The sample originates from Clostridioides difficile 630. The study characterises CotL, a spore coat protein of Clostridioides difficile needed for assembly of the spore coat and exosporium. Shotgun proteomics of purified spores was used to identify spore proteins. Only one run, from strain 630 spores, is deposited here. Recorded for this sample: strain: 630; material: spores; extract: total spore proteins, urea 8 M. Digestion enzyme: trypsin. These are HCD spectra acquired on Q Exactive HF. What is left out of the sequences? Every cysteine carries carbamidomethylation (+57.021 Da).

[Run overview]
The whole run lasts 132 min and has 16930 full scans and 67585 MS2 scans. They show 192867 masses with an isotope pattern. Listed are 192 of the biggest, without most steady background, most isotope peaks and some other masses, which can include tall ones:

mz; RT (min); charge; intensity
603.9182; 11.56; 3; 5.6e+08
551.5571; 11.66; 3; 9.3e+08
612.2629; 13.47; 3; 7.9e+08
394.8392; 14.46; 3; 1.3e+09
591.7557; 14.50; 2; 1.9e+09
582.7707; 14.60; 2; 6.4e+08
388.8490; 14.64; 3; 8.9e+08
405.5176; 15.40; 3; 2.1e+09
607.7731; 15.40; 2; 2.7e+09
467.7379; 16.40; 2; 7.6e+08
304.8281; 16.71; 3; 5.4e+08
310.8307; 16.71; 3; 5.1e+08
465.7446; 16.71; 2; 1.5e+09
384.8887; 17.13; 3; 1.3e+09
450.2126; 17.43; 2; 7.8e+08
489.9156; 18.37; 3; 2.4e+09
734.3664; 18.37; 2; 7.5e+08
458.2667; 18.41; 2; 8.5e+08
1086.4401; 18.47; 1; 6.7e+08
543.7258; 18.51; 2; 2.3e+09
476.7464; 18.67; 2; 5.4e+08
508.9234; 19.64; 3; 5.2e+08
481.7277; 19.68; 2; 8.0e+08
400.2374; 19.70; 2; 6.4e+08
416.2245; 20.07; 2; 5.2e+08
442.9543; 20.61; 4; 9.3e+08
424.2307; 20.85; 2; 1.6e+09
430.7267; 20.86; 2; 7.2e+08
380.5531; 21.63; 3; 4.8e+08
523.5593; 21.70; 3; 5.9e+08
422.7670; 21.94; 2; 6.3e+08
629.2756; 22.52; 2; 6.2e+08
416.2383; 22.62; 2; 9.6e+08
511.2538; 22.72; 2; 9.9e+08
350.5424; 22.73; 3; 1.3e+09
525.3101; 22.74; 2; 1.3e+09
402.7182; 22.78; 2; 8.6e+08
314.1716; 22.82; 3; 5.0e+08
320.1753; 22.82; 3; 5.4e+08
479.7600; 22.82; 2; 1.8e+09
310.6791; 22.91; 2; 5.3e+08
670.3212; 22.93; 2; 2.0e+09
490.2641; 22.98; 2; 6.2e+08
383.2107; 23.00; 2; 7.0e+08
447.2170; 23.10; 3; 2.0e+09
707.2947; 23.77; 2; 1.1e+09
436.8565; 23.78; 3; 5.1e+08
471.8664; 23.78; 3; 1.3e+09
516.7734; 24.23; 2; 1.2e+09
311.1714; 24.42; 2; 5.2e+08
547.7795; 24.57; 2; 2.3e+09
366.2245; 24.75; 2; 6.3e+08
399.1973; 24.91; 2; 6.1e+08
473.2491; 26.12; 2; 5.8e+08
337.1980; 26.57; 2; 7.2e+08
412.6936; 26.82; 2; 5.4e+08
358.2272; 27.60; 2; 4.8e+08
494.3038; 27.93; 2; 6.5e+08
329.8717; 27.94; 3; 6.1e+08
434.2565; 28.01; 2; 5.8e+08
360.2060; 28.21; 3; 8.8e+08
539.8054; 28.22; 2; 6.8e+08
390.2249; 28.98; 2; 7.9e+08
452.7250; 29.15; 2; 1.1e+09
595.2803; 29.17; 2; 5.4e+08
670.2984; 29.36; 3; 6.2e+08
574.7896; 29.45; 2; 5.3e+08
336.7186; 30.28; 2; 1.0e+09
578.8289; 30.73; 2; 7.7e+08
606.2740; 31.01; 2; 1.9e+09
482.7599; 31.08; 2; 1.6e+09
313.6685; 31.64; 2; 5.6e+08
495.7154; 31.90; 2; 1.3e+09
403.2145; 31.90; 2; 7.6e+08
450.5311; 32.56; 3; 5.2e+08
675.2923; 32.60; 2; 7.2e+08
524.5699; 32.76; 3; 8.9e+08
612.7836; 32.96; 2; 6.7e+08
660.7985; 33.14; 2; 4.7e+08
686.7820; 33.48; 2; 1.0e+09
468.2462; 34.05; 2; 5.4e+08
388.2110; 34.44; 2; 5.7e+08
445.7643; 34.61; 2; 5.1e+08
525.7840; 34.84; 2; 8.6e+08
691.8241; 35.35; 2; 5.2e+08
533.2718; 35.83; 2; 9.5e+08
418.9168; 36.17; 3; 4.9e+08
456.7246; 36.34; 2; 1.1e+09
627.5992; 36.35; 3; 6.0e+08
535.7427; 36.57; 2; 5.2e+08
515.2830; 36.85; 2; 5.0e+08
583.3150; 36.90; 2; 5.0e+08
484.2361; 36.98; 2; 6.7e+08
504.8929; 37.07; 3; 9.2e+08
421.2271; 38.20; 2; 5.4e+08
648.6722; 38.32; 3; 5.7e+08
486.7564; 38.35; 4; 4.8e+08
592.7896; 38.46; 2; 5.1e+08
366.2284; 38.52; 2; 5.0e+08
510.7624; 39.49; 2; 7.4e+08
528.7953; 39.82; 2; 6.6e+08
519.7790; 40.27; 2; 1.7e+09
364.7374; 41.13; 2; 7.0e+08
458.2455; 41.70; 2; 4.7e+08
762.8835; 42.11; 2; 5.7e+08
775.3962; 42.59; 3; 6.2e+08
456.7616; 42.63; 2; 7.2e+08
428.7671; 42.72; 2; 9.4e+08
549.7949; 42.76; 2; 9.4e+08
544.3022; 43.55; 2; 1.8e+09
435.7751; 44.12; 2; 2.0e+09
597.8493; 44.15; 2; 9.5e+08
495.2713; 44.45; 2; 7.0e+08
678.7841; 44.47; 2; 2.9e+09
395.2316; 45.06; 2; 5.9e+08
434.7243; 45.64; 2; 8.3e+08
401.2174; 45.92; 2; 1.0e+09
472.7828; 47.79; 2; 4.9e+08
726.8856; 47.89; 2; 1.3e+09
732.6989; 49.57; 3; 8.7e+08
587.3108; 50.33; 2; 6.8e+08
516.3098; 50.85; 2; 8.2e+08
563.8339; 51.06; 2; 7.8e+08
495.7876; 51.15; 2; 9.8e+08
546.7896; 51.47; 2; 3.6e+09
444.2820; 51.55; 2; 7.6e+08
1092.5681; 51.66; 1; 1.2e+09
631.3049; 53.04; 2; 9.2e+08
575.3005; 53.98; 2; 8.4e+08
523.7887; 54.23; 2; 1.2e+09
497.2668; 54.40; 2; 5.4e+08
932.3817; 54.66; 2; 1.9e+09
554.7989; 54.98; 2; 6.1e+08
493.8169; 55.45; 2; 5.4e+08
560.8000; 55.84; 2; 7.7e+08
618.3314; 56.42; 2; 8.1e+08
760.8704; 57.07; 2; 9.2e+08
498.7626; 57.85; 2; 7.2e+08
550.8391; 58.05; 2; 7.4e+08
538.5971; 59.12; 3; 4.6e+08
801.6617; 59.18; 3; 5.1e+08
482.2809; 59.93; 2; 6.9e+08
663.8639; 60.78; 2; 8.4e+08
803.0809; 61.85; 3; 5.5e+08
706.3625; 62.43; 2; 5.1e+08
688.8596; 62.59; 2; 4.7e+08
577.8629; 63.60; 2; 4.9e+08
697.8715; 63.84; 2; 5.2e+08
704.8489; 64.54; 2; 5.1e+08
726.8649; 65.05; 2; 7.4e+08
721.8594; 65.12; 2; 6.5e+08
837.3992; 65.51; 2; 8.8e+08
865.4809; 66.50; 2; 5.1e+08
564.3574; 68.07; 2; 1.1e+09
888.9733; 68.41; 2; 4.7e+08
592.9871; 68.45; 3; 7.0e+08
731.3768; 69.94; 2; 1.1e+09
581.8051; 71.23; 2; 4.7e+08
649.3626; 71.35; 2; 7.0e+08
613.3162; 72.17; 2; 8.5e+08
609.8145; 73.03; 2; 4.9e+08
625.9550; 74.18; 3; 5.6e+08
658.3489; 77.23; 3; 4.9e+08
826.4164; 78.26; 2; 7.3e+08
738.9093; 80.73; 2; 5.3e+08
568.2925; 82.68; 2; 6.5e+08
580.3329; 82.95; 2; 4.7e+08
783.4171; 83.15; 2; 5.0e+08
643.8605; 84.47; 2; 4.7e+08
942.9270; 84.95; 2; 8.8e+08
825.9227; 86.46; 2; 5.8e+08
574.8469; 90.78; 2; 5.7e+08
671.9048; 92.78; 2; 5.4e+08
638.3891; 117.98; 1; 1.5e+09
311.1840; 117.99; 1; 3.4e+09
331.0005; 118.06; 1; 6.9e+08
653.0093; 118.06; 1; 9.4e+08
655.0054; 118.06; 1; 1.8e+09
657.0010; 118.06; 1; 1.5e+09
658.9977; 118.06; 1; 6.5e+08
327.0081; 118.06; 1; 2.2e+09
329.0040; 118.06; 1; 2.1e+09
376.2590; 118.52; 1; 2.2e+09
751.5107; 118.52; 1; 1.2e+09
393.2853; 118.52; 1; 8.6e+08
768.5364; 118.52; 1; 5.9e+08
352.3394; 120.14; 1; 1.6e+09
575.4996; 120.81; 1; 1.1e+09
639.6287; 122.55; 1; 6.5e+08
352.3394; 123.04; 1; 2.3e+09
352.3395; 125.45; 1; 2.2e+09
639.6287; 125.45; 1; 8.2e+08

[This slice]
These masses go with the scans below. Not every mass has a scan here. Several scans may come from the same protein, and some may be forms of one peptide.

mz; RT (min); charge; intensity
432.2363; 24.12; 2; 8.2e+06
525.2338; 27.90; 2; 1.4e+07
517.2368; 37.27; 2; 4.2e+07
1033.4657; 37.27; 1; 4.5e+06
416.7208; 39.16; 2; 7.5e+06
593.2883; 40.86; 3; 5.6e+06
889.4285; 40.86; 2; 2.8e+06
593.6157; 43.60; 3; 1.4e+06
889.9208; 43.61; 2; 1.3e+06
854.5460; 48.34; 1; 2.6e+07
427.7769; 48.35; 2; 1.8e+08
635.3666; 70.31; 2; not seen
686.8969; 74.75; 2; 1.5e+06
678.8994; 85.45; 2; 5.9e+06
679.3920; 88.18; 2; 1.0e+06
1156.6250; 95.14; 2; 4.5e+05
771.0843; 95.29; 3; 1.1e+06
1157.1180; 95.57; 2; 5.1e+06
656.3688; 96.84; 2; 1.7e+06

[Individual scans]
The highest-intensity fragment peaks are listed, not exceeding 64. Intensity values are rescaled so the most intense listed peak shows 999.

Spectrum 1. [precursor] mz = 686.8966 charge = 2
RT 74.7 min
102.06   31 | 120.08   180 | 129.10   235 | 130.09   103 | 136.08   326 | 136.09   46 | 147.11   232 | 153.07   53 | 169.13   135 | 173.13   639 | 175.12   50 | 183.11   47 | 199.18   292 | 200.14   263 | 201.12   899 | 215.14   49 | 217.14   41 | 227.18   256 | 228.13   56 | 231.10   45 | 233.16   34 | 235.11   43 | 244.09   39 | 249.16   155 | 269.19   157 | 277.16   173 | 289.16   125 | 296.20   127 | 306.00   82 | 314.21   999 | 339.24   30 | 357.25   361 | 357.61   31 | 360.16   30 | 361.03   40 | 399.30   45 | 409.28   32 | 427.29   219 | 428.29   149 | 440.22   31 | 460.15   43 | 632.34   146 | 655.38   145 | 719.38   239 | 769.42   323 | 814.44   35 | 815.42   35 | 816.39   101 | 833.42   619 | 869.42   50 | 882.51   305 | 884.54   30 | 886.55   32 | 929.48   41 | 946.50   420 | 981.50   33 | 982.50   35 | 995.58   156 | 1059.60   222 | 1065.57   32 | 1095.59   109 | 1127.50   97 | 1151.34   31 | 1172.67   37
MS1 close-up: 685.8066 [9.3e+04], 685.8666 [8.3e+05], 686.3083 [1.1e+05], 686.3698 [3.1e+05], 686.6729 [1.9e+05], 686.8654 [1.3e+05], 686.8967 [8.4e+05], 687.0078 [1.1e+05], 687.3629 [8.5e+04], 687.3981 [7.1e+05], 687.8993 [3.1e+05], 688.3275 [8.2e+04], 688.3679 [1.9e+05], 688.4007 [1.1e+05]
Proposed peptide: SLLLINSGM[Oxidation]APLK - 0.99
Peak annotations:
- 129.10: y1-H2O
- 130.09: y1-NH3
- 147.11: y1
- 173.13: a2
- 183.11: b2-H2O
- 199.18: int LL-CO
- 200.14: int IN-CO
- 201.12: b2
- 227.18: int LL
- 228.13: int IN
- 296.20: b3-H2O
- 314.21: b3
- 339.24: y3-H2O
- 357.25: y3
- 399.30: a4
- 409.28: b4-H2O
- 427.29: b4
- 428.29: y4
- 632.34: y6
- 655.38: y7-CH4SO
- 719.38: y7
- 769.42: y8-CH4SO
- 816.39: y8-NH3
- 833.42: y8
- 882.51: y9-CH4SO
- 929.48: y9-NH3
- 946.50: y9
- 995.58: y10-CH4SO
- 1059.60: y10
- 1095.59: b11-H2O
- 1172.67: y11

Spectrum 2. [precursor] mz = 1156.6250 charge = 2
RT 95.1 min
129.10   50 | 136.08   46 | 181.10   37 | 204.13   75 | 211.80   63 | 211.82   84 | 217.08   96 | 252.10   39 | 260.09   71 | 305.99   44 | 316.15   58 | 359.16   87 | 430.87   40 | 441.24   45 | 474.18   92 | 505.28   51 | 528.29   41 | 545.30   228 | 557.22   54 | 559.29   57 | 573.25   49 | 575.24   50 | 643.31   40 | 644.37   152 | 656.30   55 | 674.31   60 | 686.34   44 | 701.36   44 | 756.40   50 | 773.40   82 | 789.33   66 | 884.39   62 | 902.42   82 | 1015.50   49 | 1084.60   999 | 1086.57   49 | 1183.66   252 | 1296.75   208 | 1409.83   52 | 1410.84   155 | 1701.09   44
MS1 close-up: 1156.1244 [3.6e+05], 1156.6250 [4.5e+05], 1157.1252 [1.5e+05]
Proposed peptide: SEVSGDVDIILVPTIEVGNGIGK picked at isotope +1 - 0.99
Peak annotations:
- 129.10: y1-H2O
- 204.13: y2
- 217.08: b2
- 260.09: int SGD
- 316.15: b3
- 359.16: int VSGD
- 441.24: int PTIE
- 528.29: y6-NH3
- 545.30: y6
- 557.22: b6-H2O
- 575.24: b6
- 644.37: y7
- 656.30: b7-H2O
- 674.31: b7
- 756.40: y8-NH3
- 789.33: b8
- 884.39: b9-H2O
- 902.42: b9
- 1015.50: b10
- 1084.60: y11
- 1183.66: y12
- 1296.75: y13
- 1409.83: y14
- 1410.84: y14 M+1

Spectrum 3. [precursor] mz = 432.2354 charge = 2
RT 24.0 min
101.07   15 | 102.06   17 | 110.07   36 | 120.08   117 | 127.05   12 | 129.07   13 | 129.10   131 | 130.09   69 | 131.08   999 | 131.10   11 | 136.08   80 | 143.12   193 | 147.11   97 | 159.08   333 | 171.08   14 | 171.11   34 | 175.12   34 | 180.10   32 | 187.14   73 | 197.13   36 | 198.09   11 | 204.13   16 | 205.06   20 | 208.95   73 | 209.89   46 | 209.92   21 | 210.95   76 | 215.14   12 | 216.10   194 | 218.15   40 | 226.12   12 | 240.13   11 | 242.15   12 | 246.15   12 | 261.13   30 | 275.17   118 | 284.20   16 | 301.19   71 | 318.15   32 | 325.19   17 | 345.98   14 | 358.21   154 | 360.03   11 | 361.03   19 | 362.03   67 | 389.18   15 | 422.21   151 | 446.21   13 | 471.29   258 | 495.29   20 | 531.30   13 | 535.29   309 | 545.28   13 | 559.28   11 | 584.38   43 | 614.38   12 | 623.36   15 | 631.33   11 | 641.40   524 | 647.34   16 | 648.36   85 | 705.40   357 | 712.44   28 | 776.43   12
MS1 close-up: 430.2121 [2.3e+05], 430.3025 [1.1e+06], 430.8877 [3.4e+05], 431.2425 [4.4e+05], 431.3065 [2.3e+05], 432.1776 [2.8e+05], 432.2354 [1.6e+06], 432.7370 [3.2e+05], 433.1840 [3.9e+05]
Proposed peptide: SAGIIM[Oxidation]GAK - 0.99
Peak annotations:
- 101.07: int AG-CO
- 129.07: int AG
- 129.10: y1-H2O
- 130.09: y1-NH3
- 131.08: a2
- 143.12: int GI-CO
- 147.11: y1
- 159.08: b2
- 171.11: int GI
- 198.09: b3-H2O
- 205.06: int M[Oxidation]G
- 216.10: b3
- 218.15: y2
- 242.15: int AGI
- 261.13: int IM[Oxidation]
- 275.17: y3
- 284.20: int GII
- 318.15: int IM[Oxidation]G
- 358.21: y4-CH4SO
- 422.21: y4
- 471.29: y5-CH4SO
- 535.29: y5
- 584.38: y6-CH4SO
- 641.40: y7-CH4SO
- 705.40: y7
- 712.44: y8-CH4SO
- 776.43: y8

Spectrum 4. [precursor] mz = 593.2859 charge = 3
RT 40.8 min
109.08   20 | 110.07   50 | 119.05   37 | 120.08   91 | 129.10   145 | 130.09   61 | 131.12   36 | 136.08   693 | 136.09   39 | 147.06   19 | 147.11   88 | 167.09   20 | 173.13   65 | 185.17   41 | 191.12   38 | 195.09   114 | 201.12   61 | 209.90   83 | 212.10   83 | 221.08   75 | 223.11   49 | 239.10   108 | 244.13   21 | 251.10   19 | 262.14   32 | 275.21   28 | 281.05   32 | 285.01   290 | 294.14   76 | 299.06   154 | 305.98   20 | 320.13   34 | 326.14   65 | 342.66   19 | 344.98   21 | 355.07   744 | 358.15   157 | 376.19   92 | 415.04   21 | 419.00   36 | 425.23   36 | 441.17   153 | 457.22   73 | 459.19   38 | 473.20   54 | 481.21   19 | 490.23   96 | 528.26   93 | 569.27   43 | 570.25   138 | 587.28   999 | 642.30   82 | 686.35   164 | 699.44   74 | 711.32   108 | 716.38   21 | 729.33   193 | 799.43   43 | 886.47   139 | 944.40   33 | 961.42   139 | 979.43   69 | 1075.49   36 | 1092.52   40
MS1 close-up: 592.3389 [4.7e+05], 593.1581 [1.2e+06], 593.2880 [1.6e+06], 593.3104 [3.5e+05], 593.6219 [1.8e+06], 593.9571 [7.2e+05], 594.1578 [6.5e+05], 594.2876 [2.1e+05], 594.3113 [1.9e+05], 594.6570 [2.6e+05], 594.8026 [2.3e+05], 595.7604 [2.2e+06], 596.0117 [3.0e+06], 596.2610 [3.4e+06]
Proposed peptide: GHYVANSYSLVPNNDK - 0.99
Peak annotations:
- 110.07: H immonium
- 129.10: y1-H2O
- 130.09: y1-NH3
- 136.08: Y immonium
- 147.11: y1
- 167.09: a2
- 173.13: int SL-CO
- 195.09: b2
- 201.12: int SL
- 212.10: int PN
- 223.11: int SY-CO
- 244.13: y2-H2O
- 251.10: int SY
- 262.14: y2
- 294.14: y5 2+
- 358.15: b3
- 376.19: y3
- 441.17: int PNND
- 457.22: b4
- 473.20: y4-NH3
- 481.21: b9-H2O 2+
- 490.23: y4
- 528.26: b5
- 569.27: y5-H2O
- 570.25: y5-NH3
- 587.28: y5
- 642.30: b6
- 686.35: y6
- 711.32: b7-H2O
- 729.33: b7
- 799.43: y7
- 886.47: y8
- 961.42: b9-H2O
- 979.43: b9
- 1075.49: b10-NH3
- 1092.52: b10

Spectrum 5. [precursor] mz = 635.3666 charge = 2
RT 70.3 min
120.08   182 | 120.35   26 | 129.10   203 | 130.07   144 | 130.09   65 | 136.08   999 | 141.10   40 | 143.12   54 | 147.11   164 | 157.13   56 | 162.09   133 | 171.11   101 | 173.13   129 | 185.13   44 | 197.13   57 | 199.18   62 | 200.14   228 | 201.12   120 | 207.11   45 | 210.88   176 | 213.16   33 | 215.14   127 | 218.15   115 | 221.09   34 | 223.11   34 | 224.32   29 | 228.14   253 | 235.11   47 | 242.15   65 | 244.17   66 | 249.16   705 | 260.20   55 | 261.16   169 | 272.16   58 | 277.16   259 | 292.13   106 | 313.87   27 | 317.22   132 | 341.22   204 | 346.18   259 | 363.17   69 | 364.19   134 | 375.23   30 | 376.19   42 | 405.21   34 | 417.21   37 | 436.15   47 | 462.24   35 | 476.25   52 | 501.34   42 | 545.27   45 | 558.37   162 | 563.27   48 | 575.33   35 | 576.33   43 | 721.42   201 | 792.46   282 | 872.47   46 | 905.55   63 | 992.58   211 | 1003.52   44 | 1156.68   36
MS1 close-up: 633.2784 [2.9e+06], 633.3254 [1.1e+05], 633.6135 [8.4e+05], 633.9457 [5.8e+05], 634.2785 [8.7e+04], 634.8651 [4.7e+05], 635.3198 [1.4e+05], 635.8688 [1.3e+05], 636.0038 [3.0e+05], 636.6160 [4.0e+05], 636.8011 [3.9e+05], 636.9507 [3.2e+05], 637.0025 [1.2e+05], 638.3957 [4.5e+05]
Proposed peptide: LYSIAYGAIVAK picked at isotope +1 - 0.99
Peak annotations:
- 129.10: y1-H2O
- 130.09: y1-NH3
- 136.08: Y immonium
- 143.12: int VA-CO
- 147.11: y1
- 157.13: int IA-CO
- 171.11: int VA
- 185.13: int IA
- 200.14: y2-H2O
- 201.12: y2-NH3
- 207.11: int AY-CO
- 213.16: int IV
- 218.15: y2
- 221.09: int YG
- 235.11: int AY
- 242.15: int GAI
- 249.16: a2
- 272.16: int SIA
- 277.16: b2
- 292.13: int AYG
- 317.22: y3
- 341.22: int GAIV
- 346.18: b3-H2O
- 363.17: int AYGA
- 364.19: b3
- 405.21: int IAYG
- 501.34: y5
- 558.37: y6
- 721.42: y7
- 792.46: y8
- 905.55: y9
- 992.58: y10

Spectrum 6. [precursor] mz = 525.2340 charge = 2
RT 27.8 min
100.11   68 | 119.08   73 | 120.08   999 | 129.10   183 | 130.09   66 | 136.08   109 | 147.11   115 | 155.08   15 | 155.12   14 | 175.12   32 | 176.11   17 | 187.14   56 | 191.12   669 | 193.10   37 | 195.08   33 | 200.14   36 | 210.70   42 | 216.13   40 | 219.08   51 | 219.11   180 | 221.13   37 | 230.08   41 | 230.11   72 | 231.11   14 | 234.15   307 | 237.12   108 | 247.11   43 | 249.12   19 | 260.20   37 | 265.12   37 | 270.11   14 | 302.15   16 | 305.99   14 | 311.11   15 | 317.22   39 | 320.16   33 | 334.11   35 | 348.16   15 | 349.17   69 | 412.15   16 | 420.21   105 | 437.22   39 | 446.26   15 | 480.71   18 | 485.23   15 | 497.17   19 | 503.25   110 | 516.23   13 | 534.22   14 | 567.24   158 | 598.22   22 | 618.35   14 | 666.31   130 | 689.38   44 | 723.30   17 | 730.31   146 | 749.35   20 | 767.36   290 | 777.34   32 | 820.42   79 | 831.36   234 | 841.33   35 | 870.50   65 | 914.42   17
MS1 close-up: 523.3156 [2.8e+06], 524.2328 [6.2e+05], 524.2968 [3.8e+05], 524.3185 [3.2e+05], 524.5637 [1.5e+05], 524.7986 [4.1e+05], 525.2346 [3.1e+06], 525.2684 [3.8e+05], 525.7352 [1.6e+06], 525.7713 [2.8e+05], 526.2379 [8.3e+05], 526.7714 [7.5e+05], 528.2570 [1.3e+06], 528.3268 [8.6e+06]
Proposed peptide: AFTYM[Oxidation]ADSK - 0.99
Peak annotations:
- 120.08: F immonium
- 129.10: y1-H2O
- 130.09: y1-NH3
- 136.08: Y immonium
- 147.11: y1
- 191.12: a2
- 216.13: y2-H2O
- 219.08: int M[Oxidation]A
- 219.11: b2
- 221.13: int FT-CO
- 231.11: int FT-H2O
- 234.15: y2
- 237.12: int TY-CO
- 247.11: int TY-H2O
- 249.12: int FT
- 265.12: int TY
- 302.15: b3-H2O
- 311.11: int YM[Oxidation]
- 320.16: b3
- 334.11: int M[Oxidation]AD
- 349.17: y3
- 412.15: int TYM[Oxidation]
- 420.21: y4
- 480.71: y8-H2O 2+
- 497.17: int YM[Oxidation]AD
- 503.25: y5-CH4SO
- 516.23: precursor-H2O 2+
- 567.24: y5
- 666.31: y6-CH4SO
- 730.31: y6
- 767.36: y7-CH4SO
- 831.36: y7
- 914.42: y8-CH4SO

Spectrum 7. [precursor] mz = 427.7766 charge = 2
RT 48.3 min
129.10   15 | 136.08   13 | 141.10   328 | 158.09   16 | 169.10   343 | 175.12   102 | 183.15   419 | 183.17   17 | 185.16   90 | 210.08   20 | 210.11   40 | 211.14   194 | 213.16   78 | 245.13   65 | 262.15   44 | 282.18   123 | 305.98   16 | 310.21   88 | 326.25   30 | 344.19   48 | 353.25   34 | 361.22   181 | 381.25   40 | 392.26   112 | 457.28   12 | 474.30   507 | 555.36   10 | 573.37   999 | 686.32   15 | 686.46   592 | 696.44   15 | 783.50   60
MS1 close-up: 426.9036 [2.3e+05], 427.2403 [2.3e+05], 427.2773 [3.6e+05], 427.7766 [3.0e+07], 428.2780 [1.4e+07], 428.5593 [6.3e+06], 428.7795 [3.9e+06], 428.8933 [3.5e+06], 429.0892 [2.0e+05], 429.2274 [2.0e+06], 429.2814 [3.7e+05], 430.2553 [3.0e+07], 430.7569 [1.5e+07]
Proposed peptide: APIVLVSR - 0.98
Peak annotations:
- 141.10: a2
- 158.09: y1-NH3
- 169.10: b2
- 175.12: y1
- 183.15: int PI-CO
- 185.16: int IV-CO
- 211.14: int PI
- 213.16: int IV
- 245.13: y2-NH3
- 262.15: y2
- 282.18: b3
- 310.21: int PIV
- 326.25: int IVL
- 344.19: y3-NH3
- 353.25: a4
- 361.22: y3
- 381.25: b4
- 392.26: y7 2+
- 457.28: y4-NH3
- 474.30: y4
- 555.36: y5-H2O
- 573.37: y5
- 686.46: y6
- 783.50: y7

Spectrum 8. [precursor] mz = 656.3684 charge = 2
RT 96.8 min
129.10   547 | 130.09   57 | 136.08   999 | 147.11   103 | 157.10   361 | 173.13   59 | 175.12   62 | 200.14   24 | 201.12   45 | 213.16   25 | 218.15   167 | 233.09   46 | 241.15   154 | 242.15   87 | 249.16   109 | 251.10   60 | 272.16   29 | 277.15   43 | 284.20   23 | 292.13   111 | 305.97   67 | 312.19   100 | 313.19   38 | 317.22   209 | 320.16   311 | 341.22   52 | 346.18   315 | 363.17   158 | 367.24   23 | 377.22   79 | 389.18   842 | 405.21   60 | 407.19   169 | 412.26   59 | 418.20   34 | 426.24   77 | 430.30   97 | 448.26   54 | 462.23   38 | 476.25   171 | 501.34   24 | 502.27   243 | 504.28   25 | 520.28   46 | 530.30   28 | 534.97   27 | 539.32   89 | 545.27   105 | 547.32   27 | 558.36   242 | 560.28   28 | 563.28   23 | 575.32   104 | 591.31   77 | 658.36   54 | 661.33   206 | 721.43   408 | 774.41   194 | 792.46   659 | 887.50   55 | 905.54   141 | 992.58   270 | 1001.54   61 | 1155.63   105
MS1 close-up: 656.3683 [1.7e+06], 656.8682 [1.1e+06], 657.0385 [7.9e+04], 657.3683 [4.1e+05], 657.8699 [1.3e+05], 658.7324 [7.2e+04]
Proposed peptide: [Carbamyl]-LYSIAYGAIVAK - 0.90
Peak annotations:
- 129.10: a1
- 130.09: y1-NH3
- 136.08: Y immonium
- 147.11: y1
- 157.10: b1
- 200.14: y2-H2O
- 201.12: y2-NH3
- 213.16: int IV
- 218.15: y2
- 233.09: int YS-H2O
- 242.15: int GAI
- 251.10: int YS
- 272.16: int SIA
- 284.20: int AIV
- 292.13: int AYG
- 317.22: y3
- 320.16: b2
- 341.22: int GAIV
- 363.17: int AYGA
- 389.18: b3-H2O
- 405.21: int IAYG
- 407.19: b3
- 430.30: y4
- 501.34: y5
- 502.27: b4-H2O
- 520.28: b4
- 558.36: y6
- 591.31: b5
- 721.43: y7
- 792.46: y8
- 905.54: y9
- 992.58: y10
- 1155.63: y11

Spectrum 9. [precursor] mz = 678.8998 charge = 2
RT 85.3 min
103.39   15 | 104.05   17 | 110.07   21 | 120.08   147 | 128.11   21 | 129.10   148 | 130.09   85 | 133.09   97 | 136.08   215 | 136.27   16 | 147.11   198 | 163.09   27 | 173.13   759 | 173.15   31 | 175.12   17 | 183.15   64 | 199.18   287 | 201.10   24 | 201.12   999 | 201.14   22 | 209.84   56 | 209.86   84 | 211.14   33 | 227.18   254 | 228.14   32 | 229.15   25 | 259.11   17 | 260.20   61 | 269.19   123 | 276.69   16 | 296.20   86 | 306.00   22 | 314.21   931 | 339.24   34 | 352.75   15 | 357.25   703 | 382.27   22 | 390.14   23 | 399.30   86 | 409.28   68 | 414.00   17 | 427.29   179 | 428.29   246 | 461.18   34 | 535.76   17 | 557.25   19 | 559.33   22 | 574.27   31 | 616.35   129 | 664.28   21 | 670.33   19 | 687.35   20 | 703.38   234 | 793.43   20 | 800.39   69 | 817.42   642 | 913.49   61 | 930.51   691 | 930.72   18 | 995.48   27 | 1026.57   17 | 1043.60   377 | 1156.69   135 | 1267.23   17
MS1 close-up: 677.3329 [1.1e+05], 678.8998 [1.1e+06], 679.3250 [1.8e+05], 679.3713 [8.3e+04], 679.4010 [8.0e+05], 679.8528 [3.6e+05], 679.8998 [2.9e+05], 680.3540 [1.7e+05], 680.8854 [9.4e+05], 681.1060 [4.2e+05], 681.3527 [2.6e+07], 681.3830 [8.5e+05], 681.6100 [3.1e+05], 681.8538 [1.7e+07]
Relative to scan 1, this peptide measures about 15.99 Da lighter. Shared peaks include that scan's b2, b3, b4, y1, y3 and y4. Shifted by that mass: that scan's y6 to 616.35, y7 to 703.38, y8 to 817.42, y9 to 930.51, y10 to 1043.60.
Proposed peptide: SLLLINSGMAPLK - 0.99
Peak annotations:
- 104.05: M immonium
- 129.10: y1-H2O
- 130.09: y1-NH3
- 147.11: y1
- 173.13: a2
- 183.15: int PL-CO
- 199.18: int LL-CO
- 201.12: b2
- 211.14: int PL
- 227.18: int LL
- 228.14: int IN
- 259.11: int NSG
- 260.20: y2
- 296.20: b3-H2O
- 314.21: b3
- 339.24: y3-H2O
- 357.25: y3
- 390.14: int NSGM
- 399.30: a4
- 409.28: b4-H2O
- 427.29: b4
- 428.29: y4
- 559.33: y5
- 616.35: y6
- 703.38: y7
- 800.39: y8-NH3
- 817.42: y8
- 913.49: y9-NH3
- 930.51: y9
- 1026.57: y10-NH3
- 1043.60: y10

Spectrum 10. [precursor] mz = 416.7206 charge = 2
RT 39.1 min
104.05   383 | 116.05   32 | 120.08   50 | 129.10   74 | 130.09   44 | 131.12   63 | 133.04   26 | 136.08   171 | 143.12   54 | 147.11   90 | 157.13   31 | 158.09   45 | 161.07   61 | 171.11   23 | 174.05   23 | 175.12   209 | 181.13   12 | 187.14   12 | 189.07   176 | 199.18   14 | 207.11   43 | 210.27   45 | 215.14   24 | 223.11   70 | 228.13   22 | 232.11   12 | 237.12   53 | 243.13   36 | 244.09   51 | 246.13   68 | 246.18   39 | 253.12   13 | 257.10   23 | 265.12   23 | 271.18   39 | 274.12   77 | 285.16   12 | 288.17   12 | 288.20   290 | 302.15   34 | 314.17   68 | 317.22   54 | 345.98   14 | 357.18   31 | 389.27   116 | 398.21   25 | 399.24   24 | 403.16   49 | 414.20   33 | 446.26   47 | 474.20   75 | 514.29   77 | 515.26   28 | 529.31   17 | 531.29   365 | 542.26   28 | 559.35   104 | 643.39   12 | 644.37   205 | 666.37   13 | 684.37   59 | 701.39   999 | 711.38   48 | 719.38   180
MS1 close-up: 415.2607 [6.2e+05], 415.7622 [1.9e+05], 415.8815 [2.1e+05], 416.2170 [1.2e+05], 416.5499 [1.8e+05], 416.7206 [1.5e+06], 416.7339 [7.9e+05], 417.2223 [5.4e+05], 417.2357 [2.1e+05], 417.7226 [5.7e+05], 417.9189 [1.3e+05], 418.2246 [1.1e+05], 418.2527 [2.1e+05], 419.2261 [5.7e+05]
Proposed peptide: MGLNEIR - 0.98
Peak annotations:
- 104.05: M immonium
- 143.12: int GL-CO
- 158.09: y1-NH3
- 161.07: a2
- 171.11: int GL
- 175.12: y1
- 189.07: b2
- 215.14: int EI-CO
- 228.13: int LN
- 243.13: int EI
- 244.09: int NE
- 271.18: y2-NH3
- 285.16: int GLN
- 288.20: y2
- 302.15: b3
- 357.18: int LNE
- 414.20: int GLNE
- 531.29: y4
- 644.37: y5
- 684.37: y6-NH3
- 701.39: y6
Looks chimeric with: ICLEAVK [z=2] - y1 147.11, y2 246.18, b2 274.12, y3 317.22, y4 446.26, y5 559.35, y6 719.38

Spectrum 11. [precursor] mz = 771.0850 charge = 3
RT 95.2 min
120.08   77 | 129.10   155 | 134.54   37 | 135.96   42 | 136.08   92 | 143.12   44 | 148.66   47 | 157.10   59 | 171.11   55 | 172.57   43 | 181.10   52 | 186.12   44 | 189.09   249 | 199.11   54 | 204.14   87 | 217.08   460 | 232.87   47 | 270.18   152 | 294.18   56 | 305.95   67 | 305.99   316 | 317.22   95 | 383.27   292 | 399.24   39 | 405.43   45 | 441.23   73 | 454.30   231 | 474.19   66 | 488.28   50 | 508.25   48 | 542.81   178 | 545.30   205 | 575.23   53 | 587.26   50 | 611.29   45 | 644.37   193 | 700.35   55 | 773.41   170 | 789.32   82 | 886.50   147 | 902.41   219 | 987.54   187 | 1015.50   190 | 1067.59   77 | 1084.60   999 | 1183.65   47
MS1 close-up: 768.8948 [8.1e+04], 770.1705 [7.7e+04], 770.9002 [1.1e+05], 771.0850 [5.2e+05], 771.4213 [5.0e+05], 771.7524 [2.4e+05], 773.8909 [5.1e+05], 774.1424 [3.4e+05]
Proposed peptide: SEVSGDVDIILVPTIEVGNGIGK - 0.99
Peak annotations:
- 129.10: y1-H2O
- 143.12: int GI-CO
- 157.10: int VG
- 171.11: int GI
- 181.10: int PT-H2O
- 186.12: y2-H2O
- 189.09: a2
- 199.11: int PT
- 204.14: y2
- 217.08: b2
- 317.22: y3
- 441.23: int PTIE
- 488.28: y5
- 542.81: y11 2+
- 545.30: y6
- 575.23: b6
- 644.37: y7
- 773.41: y8
- 789.32: b8
- 886.50: y9
- 902.41: b9
- 987.54: y10
- 1015.50: b10
- 1067.59: y11-NH3
- 1084.60: y11
- 1183.65: y12

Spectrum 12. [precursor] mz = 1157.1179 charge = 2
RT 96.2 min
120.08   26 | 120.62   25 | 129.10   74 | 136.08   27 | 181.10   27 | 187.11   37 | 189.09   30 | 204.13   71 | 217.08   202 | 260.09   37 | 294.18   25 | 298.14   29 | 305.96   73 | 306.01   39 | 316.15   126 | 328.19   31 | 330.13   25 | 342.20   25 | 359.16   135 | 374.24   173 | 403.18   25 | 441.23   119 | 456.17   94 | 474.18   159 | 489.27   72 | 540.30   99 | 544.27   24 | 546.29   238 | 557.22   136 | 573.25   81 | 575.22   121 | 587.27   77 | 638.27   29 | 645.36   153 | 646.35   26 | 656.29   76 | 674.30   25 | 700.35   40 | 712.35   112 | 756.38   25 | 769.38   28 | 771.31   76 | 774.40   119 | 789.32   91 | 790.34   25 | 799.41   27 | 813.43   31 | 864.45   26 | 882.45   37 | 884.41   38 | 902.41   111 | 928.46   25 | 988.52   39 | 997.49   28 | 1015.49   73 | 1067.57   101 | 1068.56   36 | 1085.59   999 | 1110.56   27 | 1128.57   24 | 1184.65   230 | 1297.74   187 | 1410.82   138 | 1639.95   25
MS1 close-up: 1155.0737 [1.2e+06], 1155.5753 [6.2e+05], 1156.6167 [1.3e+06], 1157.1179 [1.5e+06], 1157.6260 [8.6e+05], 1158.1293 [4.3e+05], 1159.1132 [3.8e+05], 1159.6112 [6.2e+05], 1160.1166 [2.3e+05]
Proposed peptide: SEVSGDVDIILVPTIEVGN[Deamidated]GIGK picked at isotope +1 - 0.90
Peak annotations:
- 129.10: y1-H2O
- 187.11: y2-NH3
- 189.09: a2
- 204.13: y2
- 217.08: b2
- 260.09: int SGD
- 298.14: b3-H2O
- 316.15: b3
- 328.19: int VDI
- 330.13: int DVD
- 342.20: int DII
- 359.16: int VSGD
- 374.24: y4
- 403.18: b4
- 489.27: y5
- 540.30: int PTIEV
- 546.29: y6
- 557.22: b6-H2O
- 575.22: b6
- 645.36: y7
- 656.29: b7-H2O
- 674.30: b7
- 756.38: y8-H2O
- 771.31: b8-H2O
- 774.40: y8
- 789.32: b8
- 902.41: b9
- 997.49: b10-H2O
- 1015.49: b10
- 1067.57: y11-H2O
- 1068.56: y11-NH3
- 1085.59: y11
- 1110.56: b11-H2O
- 1128.57: b11
- 1184.65: y12
- 1297.74: y13
- 1410.82: y14

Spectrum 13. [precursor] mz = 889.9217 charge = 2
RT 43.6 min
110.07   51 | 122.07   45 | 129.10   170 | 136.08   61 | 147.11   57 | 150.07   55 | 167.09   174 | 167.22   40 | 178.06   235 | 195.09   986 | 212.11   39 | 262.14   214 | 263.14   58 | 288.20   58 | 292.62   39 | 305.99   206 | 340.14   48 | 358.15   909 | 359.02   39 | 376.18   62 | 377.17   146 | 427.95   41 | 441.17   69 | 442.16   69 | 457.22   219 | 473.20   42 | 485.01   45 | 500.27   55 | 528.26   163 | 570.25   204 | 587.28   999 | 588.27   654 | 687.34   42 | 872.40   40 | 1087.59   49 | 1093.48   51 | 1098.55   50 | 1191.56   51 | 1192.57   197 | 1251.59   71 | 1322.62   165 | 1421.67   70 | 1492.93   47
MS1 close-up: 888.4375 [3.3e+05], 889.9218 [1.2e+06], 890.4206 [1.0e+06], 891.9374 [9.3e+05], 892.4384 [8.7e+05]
Against scan 4, this peptide measures about 0.99 Da heavier. Shared peaks include scan 4's b2, b3, b4, b5, y1, y2, y3 and y5.
Proposed peptide: GHYVAN[Deamidated]SYSLVPNNDK - 0.80
Peak annotations:
- 110.07: H immonium
- 129.10: y1-H2O
- 136.08: Y immonium
- 147.11: y1
- 167.09: a2
- 195.09: b2
- 212.11: int PN
- 262.14: y2
- 263.14: int YV
- 340.14: b3-H2O
- 358.15: b3
- 376.18: y3
- 441.17: int PNND
- 457.22: b4
- 473.20: y4-NH3
- 528.26: b5
- 570.25: y5-NH3
- 587.28: y5
- 1192.57: b11
- 1251.59: y11
- 1322.62: y12

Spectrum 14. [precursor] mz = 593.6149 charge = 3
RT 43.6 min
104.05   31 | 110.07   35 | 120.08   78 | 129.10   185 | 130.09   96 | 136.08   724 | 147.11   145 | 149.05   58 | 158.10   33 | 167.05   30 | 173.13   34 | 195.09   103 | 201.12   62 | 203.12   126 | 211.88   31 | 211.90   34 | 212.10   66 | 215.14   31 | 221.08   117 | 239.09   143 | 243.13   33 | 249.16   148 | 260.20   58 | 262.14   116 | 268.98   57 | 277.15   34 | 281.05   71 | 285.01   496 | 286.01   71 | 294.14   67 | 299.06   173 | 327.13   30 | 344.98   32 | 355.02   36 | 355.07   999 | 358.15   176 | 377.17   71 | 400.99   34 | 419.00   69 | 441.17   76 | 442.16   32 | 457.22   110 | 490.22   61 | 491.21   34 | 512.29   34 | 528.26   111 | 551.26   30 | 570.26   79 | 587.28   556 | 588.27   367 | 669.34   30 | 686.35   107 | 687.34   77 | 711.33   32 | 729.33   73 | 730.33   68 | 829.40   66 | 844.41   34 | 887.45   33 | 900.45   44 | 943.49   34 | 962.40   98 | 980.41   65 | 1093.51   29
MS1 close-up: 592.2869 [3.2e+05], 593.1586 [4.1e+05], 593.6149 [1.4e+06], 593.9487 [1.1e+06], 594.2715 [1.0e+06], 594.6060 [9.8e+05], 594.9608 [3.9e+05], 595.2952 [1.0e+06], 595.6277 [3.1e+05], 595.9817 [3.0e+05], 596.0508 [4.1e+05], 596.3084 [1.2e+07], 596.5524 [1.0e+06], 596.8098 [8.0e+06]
Proposed peptide: GHYVAN[Deamidated]SYSLVPNNDK - 0.20; alternatively GHYVANSYSLVPNN[Deamidated]DK - 0.10
Peak annotations under the best match:
- 110.07: H immonium
- 129.10: y1-H2O
- 130.09: y1-NH3
- 136.08: Y immonium
- 147.11: y1
- 173.13: int SL-CO
- 195.09: b2
- 201.12: int SL
- 212.10: int PN
- 262.14: y2
- 294.14: y5 2+
- 358.15: b3
- 441.17: int PNND
- 457.22: b4
- 490.22: y4
- 528.26: b5
- 570.26: y5-NH3
- 587.28: y5
- 588.27: b11-NH3 2+
- 686.35: y6
- 730.33: b7
- 962.40: b9-H2O
- 980.41: b9
- 1093.51: b10

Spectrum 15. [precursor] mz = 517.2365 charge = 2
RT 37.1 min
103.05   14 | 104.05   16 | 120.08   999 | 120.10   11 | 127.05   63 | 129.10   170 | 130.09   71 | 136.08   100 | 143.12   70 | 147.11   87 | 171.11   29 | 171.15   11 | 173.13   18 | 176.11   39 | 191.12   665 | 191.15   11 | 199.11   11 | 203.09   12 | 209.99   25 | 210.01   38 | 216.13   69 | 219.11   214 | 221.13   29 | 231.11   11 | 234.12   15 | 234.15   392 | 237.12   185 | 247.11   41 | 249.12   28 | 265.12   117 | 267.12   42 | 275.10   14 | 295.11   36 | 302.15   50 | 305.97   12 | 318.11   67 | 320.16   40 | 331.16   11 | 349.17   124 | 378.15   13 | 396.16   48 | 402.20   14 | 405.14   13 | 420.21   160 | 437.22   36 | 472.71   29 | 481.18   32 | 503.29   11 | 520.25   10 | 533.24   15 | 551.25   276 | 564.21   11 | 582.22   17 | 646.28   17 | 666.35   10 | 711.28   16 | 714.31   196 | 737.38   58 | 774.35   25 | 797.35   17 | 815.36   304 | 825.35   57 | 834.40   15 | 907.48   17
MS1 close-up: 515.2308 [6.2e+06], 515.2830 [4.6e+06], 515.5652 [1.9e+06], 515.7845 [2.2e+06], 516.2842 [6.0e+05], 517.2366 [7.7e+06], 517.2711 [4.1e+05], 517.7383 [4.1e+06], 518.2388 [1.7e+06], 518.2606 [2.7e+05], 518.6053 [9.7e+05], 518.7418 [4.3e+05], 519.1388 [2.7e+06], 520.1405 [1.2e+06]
Compared with scan 6, the neutral mass is about 16.00 Da lighter. The peaks in common include that scan's b2, b3, y1, y2, y3 and y4. Shifted by that mass: scan 6's y5 to 551.25, y6 to 714.31, y7 to 815.36.
Proposed peptide: AFTYMADSK - 0.99
Peak annotations:
- 104.05: M immonium
- 120.08: F immonium
- 129.10: y1-H2O
- 130.09: y1-NH3
- 136.08: Y immonium
- 147.11: y1
- 191.12: a2
- 203.09: int MA
- 216.13: y2-H2O
- 219.11: b2
- 221.13: int FT-CO
- 231.11: int FT-H2O
- 234.15: y2
- 237.12: int TY-CO
- 247.11: int TY-H2O
- 249.12: int FT
- 265.12: int TY
- 267.12: int YM-CO
- 295.11: int YM
- 302.15: b3-H2O
- 318.11: int MAD
- 320.16: b3
- 331.16: y3-H2O
- 349.17: y3
- 378.15: int TYM-H2O
- 396.16: int TYM
- 402.20: y4-H2O
- 420.21: y4
- 472.71: y8-H2O 2+
- 481.18: int YMAD
- 533.24: y5-H2O
- 551.25: y5
- 714.31: y6
- 797.35: y7-H2O
- 815.36: y7

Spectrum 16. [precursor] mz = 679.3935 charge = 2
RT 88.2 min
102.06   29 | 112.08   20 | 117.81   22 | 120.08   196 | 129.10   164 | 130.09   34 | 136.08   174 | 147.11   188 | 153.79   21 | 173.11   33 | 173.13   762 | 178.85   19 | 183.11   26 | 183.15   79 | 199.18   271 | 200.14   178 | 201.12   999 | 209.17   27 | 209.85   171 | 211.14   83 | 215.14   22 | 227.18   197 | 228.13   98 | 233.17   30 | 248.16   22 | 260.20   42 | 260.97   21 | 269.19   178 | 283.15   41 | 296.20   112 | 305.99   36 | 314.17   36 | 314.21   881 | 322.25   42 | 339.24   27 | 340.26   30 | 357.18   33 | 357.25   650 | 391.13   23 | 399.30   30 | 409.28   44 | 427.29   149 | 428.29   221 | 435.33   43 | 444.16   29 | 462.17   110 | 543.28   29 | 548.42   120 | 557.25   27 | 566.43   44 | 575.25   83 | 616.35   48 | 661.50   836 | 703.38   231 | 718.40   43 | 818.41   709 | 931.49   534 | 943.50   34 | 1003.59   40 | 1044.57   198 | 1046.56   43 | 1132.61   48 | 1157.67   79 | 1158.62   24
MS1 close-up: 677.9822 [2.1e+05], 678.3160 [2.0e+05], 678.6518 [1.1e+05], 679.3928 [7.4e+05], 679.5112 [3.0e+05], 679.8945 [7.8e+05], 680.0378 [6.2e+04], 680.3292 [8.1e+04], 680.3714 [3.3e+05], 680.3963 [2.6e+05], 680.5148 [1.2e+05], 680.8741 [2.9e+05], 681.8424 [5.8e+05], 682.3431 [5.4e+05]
Compared with scan 9, the neutral mass is about 0.99 Da heavier. The peaks in common include scan 9's b3, b4, y1, y2, y3, y4, y6 and y7. Moved by the same mass: scan 9's y8 to 818.41, y9 to 931.49, y10 to 1044.57.
Proposed peptide: SLLLIN[Deamidated]SGMAPLK - 0.99
Peak annotations:
- 129.10: y1-H2O
- 130.09: y1-NH3
- 147.11: y1
- 173.13: a2
- 183.11: b2-H2O
- 183.15: int PL-CO
- 199.18: int LL-CO
- 201.12: b2
- 211.14: int PL
- 227.18: int LL
- 260.20: y2
- 296.20: b3-H2O
- 314.21: b3
- 339.24: y3-H2O
- 357.25: y3
- 391.13: int N[Deamidated]SGM
- 399.30: a4
- 409.28: b4-H2O
- 427.29: b4
- 428.29: y4
- 616.35: y6
- 703.38: y7
- 818.41: y8
- 931.49: y9
- 1044.57: y10
- 1157.67: y11

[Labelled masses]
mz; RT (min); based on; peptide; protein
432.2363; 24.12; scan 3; SAGIIM[Oxidation]GAK; ptb1
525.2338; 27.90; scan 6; AFTYM[Oxidation]ADSK; ptb1
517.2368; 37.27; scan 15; AFTYMADSK; ptb1
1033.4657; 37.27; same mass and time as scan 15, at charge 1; AFTYMADSK; ptb1
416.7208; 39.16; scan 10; MGLNEIR; alaS
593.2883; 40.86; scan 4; GHYVANSYSLVPNNDK; alaS
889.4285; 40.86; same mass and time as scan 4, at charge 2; GHYVANSYSLVPNNDK; alaS
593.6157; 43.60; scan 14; GHYVAN[Deamidated]SYSLVPNNDK (only a guess); alaS, if the peptide is right
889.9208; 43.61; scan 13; GHYVAN[Deamidated]SYSLVPNNDK (uncertain); alaS, if the peptide is right
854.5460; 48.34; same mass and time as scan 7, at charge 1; APIVLVSR; ptb1
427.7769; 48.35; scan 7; APIVLVSR; ptb1
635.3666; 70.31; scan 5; LYSIAYGAIVAK picked at isotope +1; ptb1
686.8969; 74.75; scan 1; SLLLINSGM[Oxidation]APLK; alaS
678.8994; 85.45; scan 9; SLLLINSGMAPLK; alaS
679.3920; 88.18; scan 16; SLLLIN[Deamidated]SGMAPLK; alaS
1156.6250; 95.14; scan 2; SEVSGDVDIILVPTIEVGNGIGK picked at isotope +1; ptb1
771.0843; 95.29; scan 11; SEVSGDVDIILVPTIEVGNGIGK; ptb1
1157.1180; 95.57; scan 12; SEVSGDVDIILVPTIEVGN[Deamidated]GIGK picked at isotope +1; ptb1
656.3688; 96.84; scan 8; [Carbamyl]-LYSIAYGAIVAK; ptb1

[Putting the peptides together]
- Scans 1, 4, 9, 10 and 16: 3 peptides of Alanine--tRNA ligase (alaS, Q18BE7). These scans cover residues 4-10 and 21-49 of its 879 residues. Scans 13 and 14 may belong here too.
- Scans 2, 3, 5, 6, 7, 8, 11, 12 and 15: 5 peptides of Phosphate butyryltransferase (Phosphotransbutyrylase) (ptb1, Q189Q9). These scans cover residues 233-281 and 289-300 of its 303 residues.